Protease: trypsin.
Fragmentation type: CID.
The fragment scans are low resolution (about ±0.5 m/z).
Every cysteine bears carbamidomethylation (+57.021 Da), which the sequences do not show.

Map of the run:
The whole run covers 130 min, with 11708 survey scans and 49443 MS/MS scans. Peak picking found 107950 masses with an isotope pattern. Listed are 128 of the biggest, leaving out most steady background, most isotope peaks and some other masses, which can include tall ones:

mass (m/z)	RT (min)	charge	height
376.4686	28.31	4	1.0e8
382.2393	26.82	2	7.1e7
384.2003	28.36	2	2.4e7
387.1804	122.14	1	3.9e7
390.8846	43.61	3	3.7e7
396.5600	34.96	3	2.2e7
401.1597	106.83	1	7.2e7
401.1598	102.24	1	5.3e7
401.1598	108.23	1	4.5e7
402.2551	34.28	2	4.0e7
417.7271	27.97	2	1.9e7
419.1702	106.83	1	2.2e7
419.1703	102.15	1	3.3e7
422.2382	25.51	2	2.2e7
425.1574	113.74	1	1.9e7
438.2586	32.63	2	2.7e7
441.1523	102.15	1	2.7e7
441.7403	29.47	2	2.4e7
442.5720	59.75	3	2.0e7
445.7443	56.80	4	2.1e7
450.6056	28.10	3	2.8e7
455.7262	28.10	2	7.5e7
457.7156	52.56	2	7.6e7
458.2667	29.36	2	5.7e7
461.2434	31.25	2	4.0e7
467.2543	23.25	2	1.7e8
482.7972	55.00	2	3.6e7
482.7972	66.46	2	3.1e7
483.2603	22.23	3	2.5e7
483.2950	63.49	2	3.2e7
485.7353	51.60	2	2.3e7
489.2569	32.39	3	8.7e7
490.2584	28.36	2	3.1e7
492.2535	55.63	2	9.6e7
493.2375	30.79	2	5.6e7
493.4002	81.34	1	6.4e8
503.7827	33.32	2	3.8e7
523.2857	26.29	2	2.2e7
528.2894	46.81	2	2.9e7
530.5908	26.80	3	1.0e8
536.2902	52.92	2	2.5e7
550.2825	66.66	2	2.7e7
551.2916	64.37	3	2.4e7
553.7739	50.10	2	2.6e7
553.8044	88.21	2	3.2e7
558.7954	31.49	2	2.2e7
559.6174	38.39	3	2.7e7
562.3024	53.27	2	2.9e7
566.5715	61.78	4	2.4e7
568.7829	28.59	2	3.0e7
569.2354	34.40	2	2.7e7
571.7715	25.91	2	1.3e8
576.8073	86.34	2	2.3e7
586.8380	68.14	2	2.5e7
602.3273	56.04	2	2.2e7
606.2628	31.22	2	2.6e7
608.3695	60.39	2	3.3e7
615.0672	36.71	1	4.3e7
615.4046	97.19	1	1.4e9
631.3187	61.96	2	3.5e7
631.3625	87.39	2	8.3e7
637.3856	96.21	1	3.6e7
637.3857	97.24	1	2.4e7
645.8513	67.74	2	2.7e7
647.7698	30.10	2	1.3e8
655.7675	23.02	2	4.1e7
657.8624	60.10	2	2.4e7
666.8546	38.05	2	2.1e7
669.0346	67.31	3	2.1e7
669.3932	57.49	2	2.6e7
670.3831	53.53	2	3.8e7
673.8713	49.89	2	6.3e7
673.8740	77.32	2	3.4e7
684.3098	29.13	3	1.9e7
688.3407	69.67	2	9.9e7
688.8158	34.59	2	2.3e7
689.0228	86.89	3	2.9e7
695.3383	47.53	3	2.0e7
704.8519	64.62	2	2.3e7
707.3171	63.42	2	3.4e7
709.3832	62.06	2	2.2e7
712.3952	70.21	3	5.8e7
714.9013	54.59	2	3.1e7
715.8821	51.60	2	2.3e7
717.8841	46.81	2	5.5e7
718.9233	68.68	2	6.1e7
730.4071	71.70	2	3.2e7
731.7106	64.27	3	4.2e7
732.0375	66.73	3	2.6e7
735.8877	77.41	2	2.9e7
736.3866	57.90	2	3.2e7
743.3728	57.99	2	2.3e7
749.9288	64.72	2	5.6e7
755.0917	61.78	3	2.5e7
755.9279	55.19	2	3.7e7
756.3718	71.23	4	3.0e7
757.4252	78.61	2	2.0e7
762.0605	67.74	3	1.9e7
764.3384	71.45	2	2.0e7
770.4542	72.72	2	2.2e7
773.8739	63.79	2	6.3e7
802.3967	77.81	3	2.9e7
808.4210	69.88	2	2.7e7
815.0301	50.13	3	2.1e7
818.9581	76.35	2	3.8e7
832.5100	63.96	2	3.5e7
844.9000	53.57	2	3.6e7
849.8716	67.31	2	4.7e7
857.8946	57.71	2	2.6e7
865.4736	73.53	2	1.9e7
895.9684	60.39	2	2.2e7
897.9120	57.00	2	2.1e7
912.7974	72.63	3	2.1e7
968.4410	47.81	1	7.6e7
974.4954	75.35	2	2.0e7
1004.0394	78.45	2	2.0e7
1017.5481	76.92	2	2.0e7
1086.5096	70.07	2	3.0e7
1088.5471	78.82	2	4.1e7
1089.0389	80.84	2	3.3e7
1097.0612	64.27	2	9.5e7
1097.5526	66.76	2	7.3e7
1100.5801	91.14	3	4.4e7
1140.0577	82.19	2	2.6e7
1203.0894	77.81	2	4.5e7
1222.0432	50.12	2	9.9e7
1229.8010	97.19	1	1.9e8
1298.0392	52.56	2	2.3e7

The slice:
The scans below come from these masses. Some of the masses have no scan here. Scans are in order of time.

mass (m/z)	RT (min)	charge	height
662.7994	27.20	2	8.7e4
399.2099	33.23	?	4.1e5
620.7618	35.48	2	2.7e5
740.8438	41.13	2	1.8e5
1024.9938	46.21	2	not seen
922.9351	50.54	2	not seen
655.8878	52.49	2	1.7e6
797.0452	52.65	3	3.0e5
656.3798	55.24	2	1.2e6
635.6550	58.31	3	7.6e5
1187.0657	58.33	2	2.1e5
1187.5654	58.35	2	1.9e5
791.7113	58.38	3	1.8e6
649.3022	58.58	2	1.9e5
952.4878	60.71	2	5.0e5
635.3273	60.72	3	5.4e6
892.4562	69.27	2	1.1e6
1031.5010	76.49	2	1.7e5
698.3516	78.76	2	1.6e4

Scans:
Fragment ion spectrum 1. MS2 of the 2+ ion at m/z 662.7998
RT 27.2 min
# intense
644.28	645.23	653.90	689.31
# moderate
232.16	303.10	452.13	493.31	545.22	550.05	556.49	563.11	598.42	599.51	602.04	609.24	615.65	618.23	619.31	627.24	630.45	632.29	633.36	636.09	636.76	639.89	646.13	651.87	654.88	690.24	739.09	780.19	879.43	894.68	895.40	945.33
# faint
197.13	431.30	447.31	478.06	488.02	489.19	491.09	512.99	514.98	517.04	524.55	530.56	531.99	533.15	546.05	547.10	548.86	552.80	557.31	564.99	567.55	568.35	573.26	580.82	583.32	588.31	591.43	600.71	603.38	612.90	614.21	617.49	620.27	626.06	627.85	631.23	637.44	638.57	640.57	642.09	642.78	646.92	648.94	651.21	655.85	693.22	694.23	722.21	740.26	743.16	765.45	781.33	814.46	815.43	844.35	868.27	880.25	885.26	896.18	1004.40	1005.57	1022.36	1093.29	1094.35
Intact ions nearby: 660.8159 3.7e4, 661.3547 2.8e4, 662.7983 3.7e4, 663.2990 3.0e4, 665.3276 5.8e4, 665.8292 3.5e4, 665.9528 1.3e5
Matched peaks: 232.16 is y2, 303.10 is y3, 431.30 is y4, 478.06 is b5, 545.22 is y6, 546.05 is y6 isotope, 547.10 is b6-H2O, 598.42 is y14(2+), 614.21 is y7-H2O, 618.23 is b7-H2O, 632.29 is y7, 636.09 is b7, 653.90 is p-H2O(2+), 689.31 is y8, 690.24 is y8 isotope, 693.22 is b8, 780.19 is b9, 781.33 is b9 isotope, 1004.40 is b12-H2O, 1022.36 is b12
Peptide: [Acetyl]-SFGGSSAGSGGQAGR (very strong)

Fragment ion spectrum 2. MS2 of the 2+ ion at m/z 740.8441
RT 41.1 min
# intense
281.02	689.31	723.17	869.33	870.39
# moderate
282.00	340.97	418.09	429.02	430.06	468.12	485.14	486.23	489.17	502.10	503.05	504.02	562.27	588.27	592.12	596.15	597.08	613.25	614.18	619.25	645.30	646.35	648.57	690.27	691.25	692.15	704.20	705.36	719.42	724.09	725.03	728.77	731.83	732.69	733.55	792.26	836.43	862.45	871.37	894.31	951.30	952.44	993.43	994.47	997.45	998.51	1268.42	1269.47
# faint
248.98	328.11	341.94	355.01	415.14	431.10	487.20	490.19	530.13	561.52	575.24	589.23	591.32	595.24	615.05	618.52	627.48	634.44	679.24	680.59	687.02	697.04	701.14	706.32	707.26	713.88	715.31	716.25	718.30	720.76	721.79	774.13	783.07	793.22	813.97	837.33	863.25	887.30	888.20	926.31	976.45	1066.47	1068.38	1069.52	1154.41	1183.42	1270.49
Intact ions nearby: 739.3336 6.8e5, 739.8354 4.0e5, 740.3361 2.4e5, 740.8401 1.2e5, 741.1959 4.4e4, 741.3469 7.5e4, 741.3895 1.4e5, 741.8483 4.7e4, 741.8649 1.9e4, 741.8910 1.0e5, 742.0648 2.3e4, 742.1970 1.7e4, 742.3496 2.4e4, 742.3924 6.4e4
Matched peaks: no ion series assigned
Peptide: no reliable match

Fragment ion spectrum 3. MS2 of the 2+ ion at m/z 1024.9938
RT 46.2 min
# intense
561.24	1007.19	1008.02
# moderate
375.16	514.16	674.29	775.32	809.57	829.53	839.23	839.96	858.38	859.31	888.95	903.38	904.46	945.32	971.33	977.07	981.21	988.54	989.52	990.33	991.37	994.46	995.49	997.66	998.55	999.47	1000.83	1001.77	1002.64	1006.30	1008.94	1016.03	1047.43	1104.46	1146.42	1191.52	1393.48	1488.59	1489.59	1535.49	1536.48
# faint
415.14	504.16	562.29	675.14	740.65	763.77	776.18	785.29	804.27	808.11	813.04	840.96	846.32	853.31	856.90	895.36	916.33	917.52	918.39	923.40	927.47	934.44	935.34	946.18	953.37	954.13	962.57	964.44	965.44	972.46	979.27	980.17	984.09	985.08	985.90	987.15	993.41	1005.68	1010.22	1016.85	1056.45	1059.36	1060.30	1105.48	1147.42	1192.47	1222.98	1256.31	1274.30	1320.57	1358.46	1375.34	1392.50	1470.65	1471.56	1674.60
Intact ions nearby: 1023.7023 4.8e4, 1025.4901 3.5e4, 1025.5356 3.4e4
Matched peaks: 375.16 is y3, 415.14 is b4, 504.16 is y4, 514.16 is b5, 561.24 is y5, 562.29 is y5 isotope, 674.29 is y6, 675.14 is y6 isotope, 775.32 is y7, 776.18 is y7 isotope, 846.32 is y8, 853.31 is y18(2+), 858.38 is b8, 859.31 is b8 isotope, 903.38 is y9, 904.46 is y9 isotope, 927.47 is b9-H2O, 945.32 is b9, 946.18 is b9 isotope, 1016.03 is p-H2O(2+), 1047.43 is y11, 1059.36 is b11, 1104.46 is y12, 1105.48 is y12 isotope, 1146.42 is b12, 1147.42 is b12 isotope, 1191.52 is y13, 1192.47 is y13 isotope, 1256.31 is b14-H2O, 1320.57 is y14, 1358.46 is b15-NH3, 1470.65 is b16-H2O, 1488.59 is b16, 1489.59 is b16 isotope, 1674.60 is b18
Peptide: DVEAVSQESGGSGATLGESLR (very strong)

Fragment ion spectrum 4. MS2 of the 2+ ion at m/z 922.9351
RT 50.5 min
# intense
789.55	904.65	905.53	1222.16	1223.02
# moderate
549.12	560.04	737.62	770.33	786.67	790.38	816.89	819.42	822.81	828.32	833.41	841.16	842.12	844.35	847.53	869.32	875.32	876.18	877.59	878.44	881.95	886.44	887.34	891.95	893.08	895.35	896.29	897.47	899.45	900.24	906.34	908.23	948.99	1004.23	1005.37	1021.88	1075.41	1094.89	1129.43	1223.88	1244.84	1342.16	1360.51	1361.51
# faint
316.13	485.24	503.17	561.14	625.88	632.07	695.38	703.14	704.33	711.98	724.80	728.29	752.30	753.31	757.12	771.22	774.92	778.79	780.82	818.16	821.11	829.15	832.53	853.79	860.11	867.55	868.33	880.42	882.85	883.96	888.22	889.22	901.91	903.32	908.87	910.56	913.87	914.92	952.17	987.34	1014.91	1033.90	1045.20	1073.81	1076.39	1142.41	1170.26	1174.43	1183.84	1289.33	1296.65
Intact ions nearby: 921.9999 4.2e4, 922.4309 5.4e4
Matched peaks: 485.24 is b5, 503.17 is y4, 632.07 is y5, 703.14 is y6, 752.30 is b8-H2O, 753.31 is b8-NH3, 770.33 is b8, 818.16 is y7, 875.32 is y8, 876.18 is y8 isotope, 913.87 is p-H2O(2+), 987.34 is y9-NH3, 1004.23 is y9, 1005.37 is y9 isotope, 1075.41 is y10, 1076.39 is y10 isotope, 1142.41 is b12, 1174.43 is y11, 1360.51 is y13, 1361.51 is y13 isotope
Peptide: TGNVIADVAEGDAEDVNR (strong)

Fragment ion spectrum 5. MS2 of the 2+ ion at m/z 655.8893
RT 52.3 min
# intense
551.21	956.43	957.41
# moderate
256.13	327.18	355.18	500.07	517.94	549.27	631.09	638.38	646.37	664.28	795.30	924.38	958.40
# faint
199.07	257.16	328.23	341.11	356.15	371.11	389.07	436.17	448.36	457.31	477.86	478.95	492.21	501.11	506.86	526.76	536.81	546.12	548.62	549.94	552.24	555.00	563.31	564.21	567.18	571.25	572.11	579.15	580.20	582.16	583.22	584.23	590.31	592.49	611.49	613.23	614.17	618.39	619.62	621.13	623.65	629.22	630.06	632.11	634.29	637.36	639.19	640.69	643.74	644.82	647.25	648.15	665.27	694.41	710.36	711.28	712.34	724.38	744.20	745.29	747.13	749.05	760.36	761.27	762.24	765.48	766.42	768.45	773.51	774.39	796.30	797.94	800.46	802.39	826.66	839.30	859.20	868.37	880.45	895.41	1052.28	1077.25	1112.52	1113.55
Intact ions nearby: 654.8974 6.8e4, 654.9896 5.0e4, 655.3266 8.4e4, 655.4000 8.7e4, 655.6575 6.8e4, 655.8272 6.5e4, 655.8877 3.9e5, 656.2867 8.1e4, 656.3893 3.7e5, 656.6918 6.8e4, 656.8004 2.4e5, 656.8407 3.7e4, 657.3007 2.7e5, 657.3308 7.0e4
Matched peaks: 199.07 is b2, 256.13 is b3, 327.18 is a4, 355.18 is b4, 356.15 is b4 isotope, 478.95 is y9(2+), 546.12 is y5, 551.21 is b6, 552.24 is b6 isotope, 634.29 is b7-H2O, 760.36 is y7, 765.48 is b8, 956.43 is y9, 957.41 is y9 isotope, 1112.52 is y11, 1113.55 is y11 isotope
Peptide: VVGVPVTLNGDLK (moderate); else VVGVPVTINGDLK (very weak)
The I/L forms fit the peaks equally well.

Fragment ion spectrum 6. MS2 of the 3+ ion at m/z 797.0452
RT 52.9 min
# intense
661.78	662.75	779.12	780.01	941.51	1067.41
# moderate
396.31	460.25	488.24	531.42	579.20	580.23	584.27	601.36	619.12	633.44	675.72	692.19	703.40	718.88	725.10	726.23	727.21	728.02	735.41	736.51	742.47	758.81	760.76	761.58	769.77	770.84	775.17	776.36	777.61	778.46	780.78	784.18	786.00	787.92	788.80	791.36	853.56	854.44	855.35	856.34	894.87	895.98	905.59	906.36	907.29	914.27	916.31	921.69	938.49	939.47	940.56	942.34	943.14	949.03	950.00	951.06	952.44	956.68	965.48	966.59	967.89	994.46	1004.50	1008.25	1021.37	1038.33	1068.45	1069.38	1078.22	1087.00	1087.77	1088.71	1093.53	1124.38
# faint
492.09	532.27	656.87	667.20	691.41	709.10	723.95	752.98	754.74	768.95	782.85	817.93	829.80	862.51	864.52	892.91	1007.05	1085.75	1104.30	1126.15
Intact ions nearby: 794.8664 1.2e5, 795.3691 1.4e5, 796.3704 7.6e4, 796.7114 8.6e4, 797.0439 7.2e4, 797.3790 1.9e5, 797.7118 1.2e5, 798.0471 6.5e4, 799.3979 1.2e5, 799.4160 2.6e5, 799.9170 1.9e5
Matched peaks: 460.25 is y4, 633.44 is y11(2+), 661.78 is y12(2+), 726.23 is y13(2+), 742.47 is b12(2+), 791.36 is y7, 864.52 is y15(2+), 906.36 is y8, 907.29 is y8 isotope, 965.48 is b16(2+), 1021.37 is y9, 1067.41 is b8, 1068.45 is b8 isotope, 1124.38 is b9
Peptide: YRVENLYEGPM[Oxidation]DDPYATAIR (very strong)

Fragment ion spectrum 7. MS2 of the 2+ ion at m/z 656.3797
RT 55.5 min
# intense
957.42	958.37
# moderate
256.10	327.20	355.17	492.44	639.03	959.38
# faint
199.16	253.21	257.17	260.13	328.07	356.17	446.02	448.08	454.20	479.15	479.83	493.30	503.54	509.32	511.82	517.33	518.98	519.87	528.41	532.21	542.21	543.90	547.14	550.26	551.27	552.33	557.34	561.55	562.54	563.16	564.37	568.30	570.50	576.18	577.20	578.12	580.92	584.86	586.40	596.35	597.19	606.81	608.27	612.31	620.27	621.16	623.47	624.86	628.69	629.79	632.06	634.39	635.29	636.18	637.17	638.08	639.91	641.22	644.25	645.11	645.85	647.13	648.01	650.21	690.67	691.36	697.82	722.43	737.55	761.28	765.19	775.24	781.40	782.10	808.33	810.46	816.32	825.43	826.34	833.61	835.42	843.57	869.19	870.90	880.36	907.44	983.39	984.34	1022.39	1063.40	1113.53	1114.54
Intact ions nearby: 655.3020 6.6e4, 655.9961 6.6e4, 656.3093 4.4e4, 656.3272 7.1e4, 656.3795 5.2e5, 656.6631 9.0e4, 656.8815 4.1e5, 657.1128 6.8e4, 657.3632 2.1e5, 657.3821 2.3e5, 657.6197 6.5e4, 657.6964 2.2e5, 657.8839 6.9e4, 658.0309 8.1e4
Matched peaks: 199.16 is b2, 256.10 is b3, 327.20 is a4, 355.17 is b4, 356.17 is b4 isotope, 547.14 is y5, 606.81 is y12(2+), 634.39 is b7-H2O, 761.28 is y7, 957.42 is y9, 958.37 is y9 isotope, 1113.53 is y11, 1114.54 is y11 isotope
Peptide: VVGVPVTLN[Deamidated]GDLK (very strong)

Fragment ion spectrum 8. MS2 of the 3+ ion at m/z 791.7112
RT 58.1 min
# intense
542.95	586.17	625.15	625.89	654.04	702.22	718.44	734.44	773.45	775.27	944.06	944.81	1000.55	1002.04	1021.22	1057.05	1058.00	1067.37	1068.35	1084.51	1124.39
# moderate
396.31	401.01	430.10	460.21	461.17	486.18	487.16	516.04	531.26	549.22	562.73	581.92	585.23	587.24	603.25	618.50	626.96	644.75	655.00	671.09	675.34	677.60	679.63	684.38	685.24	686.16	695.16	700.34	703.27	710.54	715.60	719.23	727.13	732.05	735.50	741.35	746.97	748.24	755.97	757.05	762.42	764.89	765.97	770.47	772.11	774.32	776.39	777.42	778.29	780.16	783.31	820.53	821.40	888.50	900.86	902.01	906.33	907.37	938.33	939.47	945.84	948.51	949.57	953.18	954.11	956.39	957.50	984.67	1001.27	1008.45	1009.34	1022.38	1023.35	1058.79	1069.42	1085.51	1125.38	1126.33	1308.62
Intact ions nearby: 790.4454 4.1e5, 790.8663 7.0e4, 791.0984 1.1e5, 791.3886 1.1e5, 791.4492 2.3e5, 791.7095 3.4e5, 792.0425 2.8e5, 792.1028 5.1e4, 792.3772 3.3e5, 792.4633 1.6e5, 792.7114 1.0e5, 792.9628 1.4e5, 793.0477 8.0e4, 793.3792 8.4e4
Relative to scan 6, this peptide measures about 16.00 Da lighter. Recurring here: scan 6's b8, b9, y4, y8 and y9. Shifted by that mass, divided by the ion's charge: scan 6's b12(2+) to 734.44, b16(2+) to 957.50, y11(2+) to 625.15, y12(2+) to 654.04, y13(2+) to 718.44.
Matched peaks: 460.21 is y4, 531.26 is y5, 562.73 is b9(2+), 625.15 is y11(2+), 654.04 is y12(2+), 718.44 is y13(2+), 734.44 is b12(2+), 775.27 is b6, 776.39 is b6 isotope, 906.33 is y8, 938.33 is b7, 939.47 is b7 isotope, 957.50 is b16(2+), 1021.22 is y9, 1022.38 is y9 isotope, 1067.37 is b8, 1068.35 is b8 isotope, 1124.39 is b9, 1125.38 is b9 isotope
Peptide: YRVENLYEGPMDDPYATAIR (strong)

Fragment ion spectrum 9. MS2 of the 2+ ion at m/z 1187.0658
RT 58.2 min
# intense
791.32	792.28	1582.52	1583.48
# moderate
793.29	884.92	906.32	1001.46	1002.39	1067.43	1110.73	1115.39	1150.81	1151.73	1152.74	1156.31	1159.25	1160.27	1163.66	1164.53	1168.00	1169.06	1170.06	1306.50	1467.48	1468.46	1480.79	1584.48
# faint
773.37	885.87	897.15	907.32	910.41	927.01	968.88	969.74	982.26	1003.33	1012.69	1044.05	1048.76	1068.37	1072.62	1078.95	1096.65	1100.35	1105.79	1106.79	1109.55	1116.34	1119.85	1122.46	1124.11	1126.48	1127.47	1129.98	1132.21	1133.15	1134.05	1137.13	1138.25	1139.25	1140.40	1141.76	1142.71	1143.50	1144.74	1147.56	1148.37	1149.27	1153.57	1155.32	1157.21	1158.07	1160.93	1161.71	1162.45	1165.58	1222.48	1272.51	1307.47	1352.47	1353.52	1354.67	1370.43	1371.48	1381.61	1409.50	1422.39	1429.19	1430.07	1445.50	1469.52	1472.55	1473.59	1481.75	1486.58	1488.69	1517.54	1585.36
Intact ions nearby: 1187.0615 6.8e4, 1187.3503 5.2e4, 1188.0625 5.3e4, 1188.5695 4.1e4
Relative to scan 6, this peptide measures about 16.00 Da lighter. Recurring here: scan 6's b8, y7 and y8.
Matched peaks: 773.37 is y7-H2O, 791.32 is y7, 792.28 is y7 isotope, 906.32 is y8, 907.32 is y8 isotope, 910.41 is a7, 1067.43 is b8, 1068.37 is b8 isotope, 1306.50 is y12, 1307.47 is y12 isotope, 1352.47 is b11, 1467.48 is b12, 1468.46 is b12 isotope, 1582.52 is b13, 1583.48 is b13 isotope
Peptide: YRVENLYEGPMDDPYATAIR (strong)

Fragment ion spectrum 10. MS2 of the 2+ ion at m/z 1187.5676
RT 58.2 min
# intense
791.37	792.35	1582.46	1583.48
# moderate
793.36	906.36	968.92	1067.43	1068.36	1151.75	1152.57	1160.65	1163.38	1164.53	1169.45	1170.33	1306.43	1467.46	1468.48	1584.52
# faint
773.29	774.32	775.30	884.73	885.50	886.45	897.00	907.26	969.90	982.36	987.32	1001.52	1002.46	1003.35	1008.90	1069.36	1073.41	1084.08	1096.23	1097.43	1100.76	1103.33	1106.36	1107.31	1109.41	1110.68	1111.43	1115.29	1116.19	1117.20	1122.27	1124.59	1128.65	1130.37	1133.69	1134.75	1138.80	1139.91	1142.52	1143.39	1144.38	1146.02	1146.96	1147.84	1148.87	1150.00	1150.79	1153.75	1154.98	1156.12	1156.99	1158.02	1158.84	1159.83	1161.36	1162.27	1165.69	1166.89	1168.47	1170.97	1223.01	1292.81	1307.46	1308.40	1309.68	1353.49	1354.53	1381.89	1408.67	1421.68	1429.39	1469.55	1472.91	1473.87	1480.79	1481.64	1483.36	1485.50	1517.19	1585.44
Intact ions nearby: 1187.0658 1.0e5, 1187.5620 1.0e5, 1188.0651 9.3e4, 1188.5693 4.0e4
Matched peaks: 773.29 is y7-H2O, 774.32 is y7-NH3, 791.37 is y7, 792.35 is y7 isotope, 906.36 is y8, 907.26 is y8 isotope, 1067.43 is b8, 1068.36 is b8 isotope, 1106.36 is b9-H2O, 1124.59 is b9, 1306.43 is y12, 1307.46 is y12 isotope, 1467.46 is b12, 1582.46 is b13, 1583.48 is b13 isotope
Peptide: YRVENLYEGPMDDPYATAIR selected as M+1 (weak)

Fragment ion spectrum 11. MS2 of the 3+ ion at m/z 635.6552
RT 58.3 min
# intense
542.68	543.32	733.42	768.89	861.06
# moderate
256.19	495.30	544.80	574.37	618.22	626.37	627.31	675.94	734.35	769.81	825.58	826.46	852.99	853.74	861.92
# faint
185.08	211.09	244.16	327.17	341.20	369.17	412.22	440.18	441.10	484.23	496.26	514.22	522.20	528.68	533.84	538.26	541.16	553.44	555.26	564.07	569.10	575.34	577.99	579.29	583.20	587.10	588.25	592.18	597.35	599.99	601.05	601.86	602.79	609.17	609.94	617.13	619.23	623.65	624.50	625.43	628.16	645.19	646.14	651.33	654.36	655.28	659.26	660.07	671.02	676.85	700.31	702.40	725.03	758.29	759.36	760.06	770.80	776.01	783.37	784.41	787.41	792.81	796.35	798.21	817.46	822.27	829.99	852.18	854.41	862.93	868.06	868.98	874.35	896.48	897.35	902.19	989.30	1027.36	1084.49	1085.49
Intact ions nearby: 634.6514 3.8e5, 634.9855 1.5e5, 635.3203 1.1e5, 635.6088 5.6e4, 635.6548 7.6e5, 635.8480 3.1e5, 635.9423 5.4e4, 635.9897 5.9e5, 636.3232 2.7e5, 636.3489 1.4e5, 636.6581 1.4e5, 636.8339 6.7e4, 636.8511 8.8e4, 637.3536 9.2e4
Matched peaks: 185.08 is b2, 256.19 is b3, 369.17 is b4, 484.23 is y4, 495.30 is y9(2+), 544.80 is y10(2+), 555.26 is b6, 626.37 is y11(2+), 654.36 is b7, 655.28 is b7 isotope, 675.94 is y12(2+), 733.42 is y13(2+), 768.89 is y14(2+), 817.46 is b8, 825.58 is y15(2+), 861.06 is y16(2+), 874.35 is y8
Peptide: LAALADVYVN[Deamidated]DAFGTAHR (very strong)

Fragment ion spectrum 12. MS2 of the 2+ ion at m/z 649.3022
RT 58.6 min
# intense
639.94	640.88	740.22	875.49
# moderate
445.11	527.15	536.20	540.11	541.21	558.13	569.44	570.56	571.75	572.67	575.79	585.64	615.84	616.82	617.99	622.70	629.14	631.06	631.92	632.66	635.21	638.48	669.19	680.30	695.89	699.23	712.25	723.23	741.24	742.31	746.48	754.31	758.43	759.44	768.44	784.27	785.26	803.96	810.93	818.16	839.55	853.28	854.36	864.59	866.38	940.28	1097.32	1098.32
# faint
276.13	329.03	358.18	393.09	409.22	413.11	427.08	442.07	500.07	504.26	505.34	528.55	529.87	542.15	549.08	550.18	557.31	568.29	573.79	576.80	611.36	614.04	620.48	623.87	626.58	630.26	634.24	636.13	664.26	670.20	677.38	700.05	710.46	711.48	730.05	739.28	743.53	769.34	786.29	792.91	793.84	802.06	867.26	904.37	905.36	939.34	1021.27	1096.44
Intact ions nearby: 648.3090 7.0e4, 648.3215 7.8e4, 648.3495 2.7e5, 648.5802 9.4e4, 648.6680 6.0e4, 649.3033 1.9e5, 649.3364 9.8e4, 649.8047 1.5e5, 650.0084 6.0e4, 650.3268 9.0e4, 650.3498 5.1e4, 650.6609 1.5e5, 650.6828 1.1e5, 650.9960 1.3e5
Matched peaks: 276.13 is y2-H2O, 445.11 is b4, 540.11 is y4, 558.13 is b5, 629.14 is b6, 630.26 is b6 isotope, 639.94 is p-H2O(2+), 669.19 is y5, 670.20 is y5 isotope, 723.23 is y6-NH3, 740.22 is y6, 741.24 is y6 isotope, 853.28 is y7, 1097.32 is y9
Peptide: LSDELAEDMFK (very strong)

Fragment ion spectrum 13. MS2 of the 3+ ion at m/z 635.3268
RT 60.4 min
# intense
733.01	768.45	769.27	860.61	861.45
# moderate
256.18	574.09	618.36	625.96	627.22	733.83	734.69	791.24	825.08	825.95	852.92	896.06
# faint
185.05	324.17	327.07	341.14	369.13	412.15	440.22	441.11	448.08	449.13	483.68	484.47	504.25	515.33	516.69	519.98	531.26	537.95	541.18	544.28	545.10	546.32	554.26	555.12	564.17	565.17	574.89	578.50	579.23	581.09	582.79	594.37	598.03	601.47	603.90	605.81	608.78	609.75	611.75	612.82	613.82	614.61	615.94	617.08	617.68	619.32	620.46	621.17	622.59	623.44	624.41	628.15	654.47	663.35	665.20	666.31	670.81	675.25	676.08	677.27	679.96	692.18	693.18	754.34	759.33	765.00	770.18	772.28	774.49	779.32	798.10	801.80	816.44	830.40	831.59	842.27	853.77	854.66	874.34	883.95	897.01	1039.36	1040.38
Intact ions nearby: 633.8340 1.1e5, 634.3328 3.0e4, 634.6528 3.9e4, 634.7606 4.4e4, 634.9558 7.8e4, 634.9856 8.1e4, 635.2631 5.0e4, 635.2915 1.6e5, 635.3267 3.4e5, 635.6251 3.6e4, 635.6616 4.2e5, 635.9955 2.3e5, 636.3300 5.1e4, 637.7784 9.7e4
Against scan 11, the neutral mass is about 0.99 Da lighter. Shared peaks include scan 11's b4, b7, y8, y11(2+), y13(2+), y14(2+), y15(2+) and y16(2+).
Matched peaks: 185.05 is b2, 256.18 is b3, 369.13 is b4, 440.22 is b5, 617.08 is y11-H2O(2+), 625.96 is y11(2+), 654.47 is b7, 733.01 is y13(2+), 768.45 is y14(2+), 825.08 is y15(2+), 860.61 is y16(2+), 874.34 is y8, 896.06 is y17(2+)
Peptide: LAALADVYVNDAFGTAHR (very strong)

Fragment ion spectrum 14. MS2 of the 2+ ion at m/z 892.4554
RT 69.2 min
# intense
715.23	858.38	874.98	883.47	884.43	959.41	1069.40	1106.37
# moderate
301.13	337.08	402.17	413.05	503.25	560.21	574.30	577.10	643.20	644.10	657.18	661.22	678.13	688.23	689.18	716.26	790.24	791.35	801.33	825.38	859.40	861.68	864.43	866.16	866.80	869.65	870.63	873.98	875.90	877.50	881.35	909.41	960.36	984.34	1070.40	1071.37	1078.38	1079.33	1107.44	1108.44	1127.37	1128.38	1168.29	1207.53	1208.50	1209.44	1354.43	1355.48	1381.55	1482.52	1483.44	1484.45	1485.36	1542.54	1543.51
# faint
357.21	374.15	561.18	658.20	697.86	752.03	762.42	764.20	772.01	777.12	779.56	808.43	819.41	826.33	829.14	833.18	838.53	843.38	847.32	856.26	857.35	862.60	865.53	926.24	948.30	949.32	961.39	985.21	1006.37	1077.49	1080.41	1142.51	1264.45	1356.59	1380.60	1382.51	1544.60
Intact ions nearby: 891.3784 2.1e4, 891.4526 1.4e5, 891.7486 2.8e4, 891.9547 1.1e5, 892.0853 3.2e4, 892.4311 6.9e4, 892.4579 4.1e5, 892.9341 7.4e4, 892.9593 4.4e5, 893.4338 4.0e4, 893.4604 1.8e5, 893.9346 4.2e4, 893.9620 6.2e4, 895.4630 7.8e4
Matched peaks: 357.21 is y3-NH3, 374.15 is y3, 402.17 is a4, 413.05 is b4-NH3, 503.25 is y4, 560.21 is b5-NH3, 561.18 is b5-NH3 isotope, 574.30 is y5, 577.10 is b5, 661.22 is b6-NH3, 678.13 is b6, 688.23 is y6, 689.18 is y6 isotope, 772.01 is y14(2+), 801.33 is y7, 825.38 is b7, 858.38 is y8, 859.40 is y8 isotope, 883.47 is p-H2O(2+), 909.41 is b8-NH3, 926.24 is b8, 959.41 is y9, 960.36 is y9 isotope, 1078.38 is b10-H2O, 1079.33 is b10-NH3, 1080.41 is b10-NH3 isotope, 1106.37 is y10, 1107.44 is y10 isotope, 1207.53 is y11, 1208.50 is y11 isotope, 1264.45 is b12-NH3, 1542.54 is y14
Peptide: QIGMFTFTGLNAEQVK (very strong)

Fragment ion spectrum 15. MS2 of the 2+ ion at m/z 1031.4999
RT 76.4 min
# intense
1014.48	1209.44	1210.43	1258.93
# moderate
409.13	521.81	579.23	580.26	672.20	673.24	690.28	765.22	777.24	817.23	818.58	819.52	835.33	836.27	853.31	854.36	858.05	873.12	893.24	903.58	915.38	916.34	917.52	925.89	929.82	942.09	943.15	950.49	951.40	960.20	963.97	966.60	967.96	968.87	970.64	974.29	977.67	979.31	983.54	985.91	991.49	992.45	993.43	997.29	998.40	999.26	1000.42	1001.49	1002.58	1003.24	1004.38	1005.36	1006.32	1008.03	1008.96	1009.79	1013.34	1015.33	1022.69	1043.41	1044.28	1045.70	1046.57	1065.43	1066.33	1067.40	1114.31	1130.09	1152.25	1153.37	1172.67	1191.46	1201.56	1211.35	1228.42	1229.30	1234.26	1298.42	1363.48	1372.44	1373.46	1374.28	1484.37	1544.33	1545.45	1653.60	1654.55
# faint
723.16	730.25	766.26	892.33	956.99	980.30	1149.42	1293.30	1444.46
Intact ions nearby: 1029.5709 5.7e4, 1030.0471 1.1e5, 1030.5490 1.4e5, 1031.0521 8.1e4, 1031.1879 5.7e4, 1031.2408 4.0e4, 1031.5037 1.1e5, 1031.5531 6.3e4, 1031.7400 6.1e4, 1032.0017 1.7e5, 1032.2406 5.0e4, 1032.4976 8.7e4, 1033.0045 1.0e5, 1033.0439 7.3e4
Matched peaks: 409.13 is y3, 579.23 is y5, 672.20 is b7-H2O, 673.24 is b7-H2O isotope, 690.28 is b7, 765.22 is y6, 835.33 is b8-H2O, 853.31 is b8, 854.36 is b8 isotope, 892.33 is b9-H2O, 893.24 is y7, 950.49 is y8, 997.29 is b10, 998.40 is b10 isotope, 1065.43 is y9, 1191.46 is y11-H2O, 1209.44 is y11, 1372.44 is y12, 1373.46 is y12 isotope, 1653.60 is b16, 1654.55 is b16 isotope
Peptide: GALLYTAYGSN[Deamidated]GQWGLFDK (strong); else GALLYTAYGSNGQ[Deamidated]WGLFDK (very weak)
These differ only in where the modification sits.

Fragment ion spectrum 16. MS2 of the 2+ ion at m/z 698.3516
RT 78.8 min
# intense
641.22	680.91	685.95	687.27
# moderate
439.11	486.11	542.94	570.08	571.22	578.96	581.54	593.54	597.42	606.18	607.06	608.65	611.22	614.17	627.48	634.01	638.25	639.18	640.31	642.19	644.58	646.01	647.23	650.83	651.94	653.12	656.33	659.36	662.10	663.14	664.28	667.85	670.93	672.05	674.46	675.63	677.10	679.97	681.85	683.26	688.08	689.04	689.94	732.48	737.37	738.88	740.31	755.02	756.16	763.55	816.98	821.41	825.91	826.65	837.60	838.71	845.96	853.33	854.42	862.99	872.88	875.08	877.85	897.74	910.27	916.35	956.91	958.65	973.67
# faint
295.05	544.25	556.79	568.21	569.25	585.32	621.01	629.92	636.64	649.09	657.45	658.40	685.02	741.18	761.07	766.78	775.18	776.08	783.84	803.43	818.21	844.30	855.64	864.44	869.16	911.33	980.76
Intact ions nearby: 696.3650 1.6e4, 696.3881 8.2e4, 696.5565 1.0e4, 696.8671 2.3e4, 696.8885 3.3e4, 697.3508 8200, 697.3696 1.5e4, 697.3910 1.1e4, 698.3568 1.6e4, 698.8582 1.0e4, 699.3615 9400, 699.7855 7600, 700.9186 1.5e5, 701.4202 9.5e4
Matched peaks: 439.11 is y3, 486.11 is b4, 570.08 is y4, 638.25 is b6-H2O, 641.22 is y5, 642.19 is y5 isotope, 656.33 is b6, 740.31 is y6, 741.18 is y6 isotope, 853.33 is y7
Peptide: ALWDGLVAMYEK (very strong)

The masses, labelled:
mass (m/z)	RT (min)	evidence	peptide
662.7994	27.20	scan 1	[Acetyl]-SFGGSSAGSGGQAGR
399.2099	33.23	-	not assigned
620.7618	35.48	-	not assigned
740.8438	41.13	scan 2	not assigned
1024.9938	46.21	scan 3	DVEAVSQESGGSGATLGESLR
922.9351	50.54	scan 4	TGNVIADVAEGDAEDVNR
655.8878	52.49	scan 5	VVGVPVTLNGDLK (uncertain)
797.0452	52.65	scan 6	YRVENLYEGPM[Oxidation]DDPYATAIR
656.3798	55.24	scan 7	VVGVPVTLN[Deamidated]GDLK
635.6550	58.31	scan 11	LAALADVYVN[Deamidated]DAFGTAHR
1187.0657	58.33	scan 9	YRVENLYEGPMDDPYATAIR
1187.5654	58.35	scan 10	YRVENLYEGPMDDPYATAIR selected as M+1 (uncertain)
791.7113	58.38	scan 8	YRVENLYEGPMDDPYATAIR
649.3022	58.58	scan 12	LSDELAEDMFK
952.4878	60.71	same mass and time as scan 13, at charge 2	LAALADVYVNDAFGTAHR
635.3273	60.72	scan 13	LAALADVYVNDAFGTAHR
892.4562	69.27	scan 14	QIGMFTFTGLNAEQVK
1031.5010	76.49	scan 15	GALLYTAYGSN[Deamidated]GQWGLFDK (site uncertain)
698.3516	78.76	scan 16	ALWDGLVAMYEK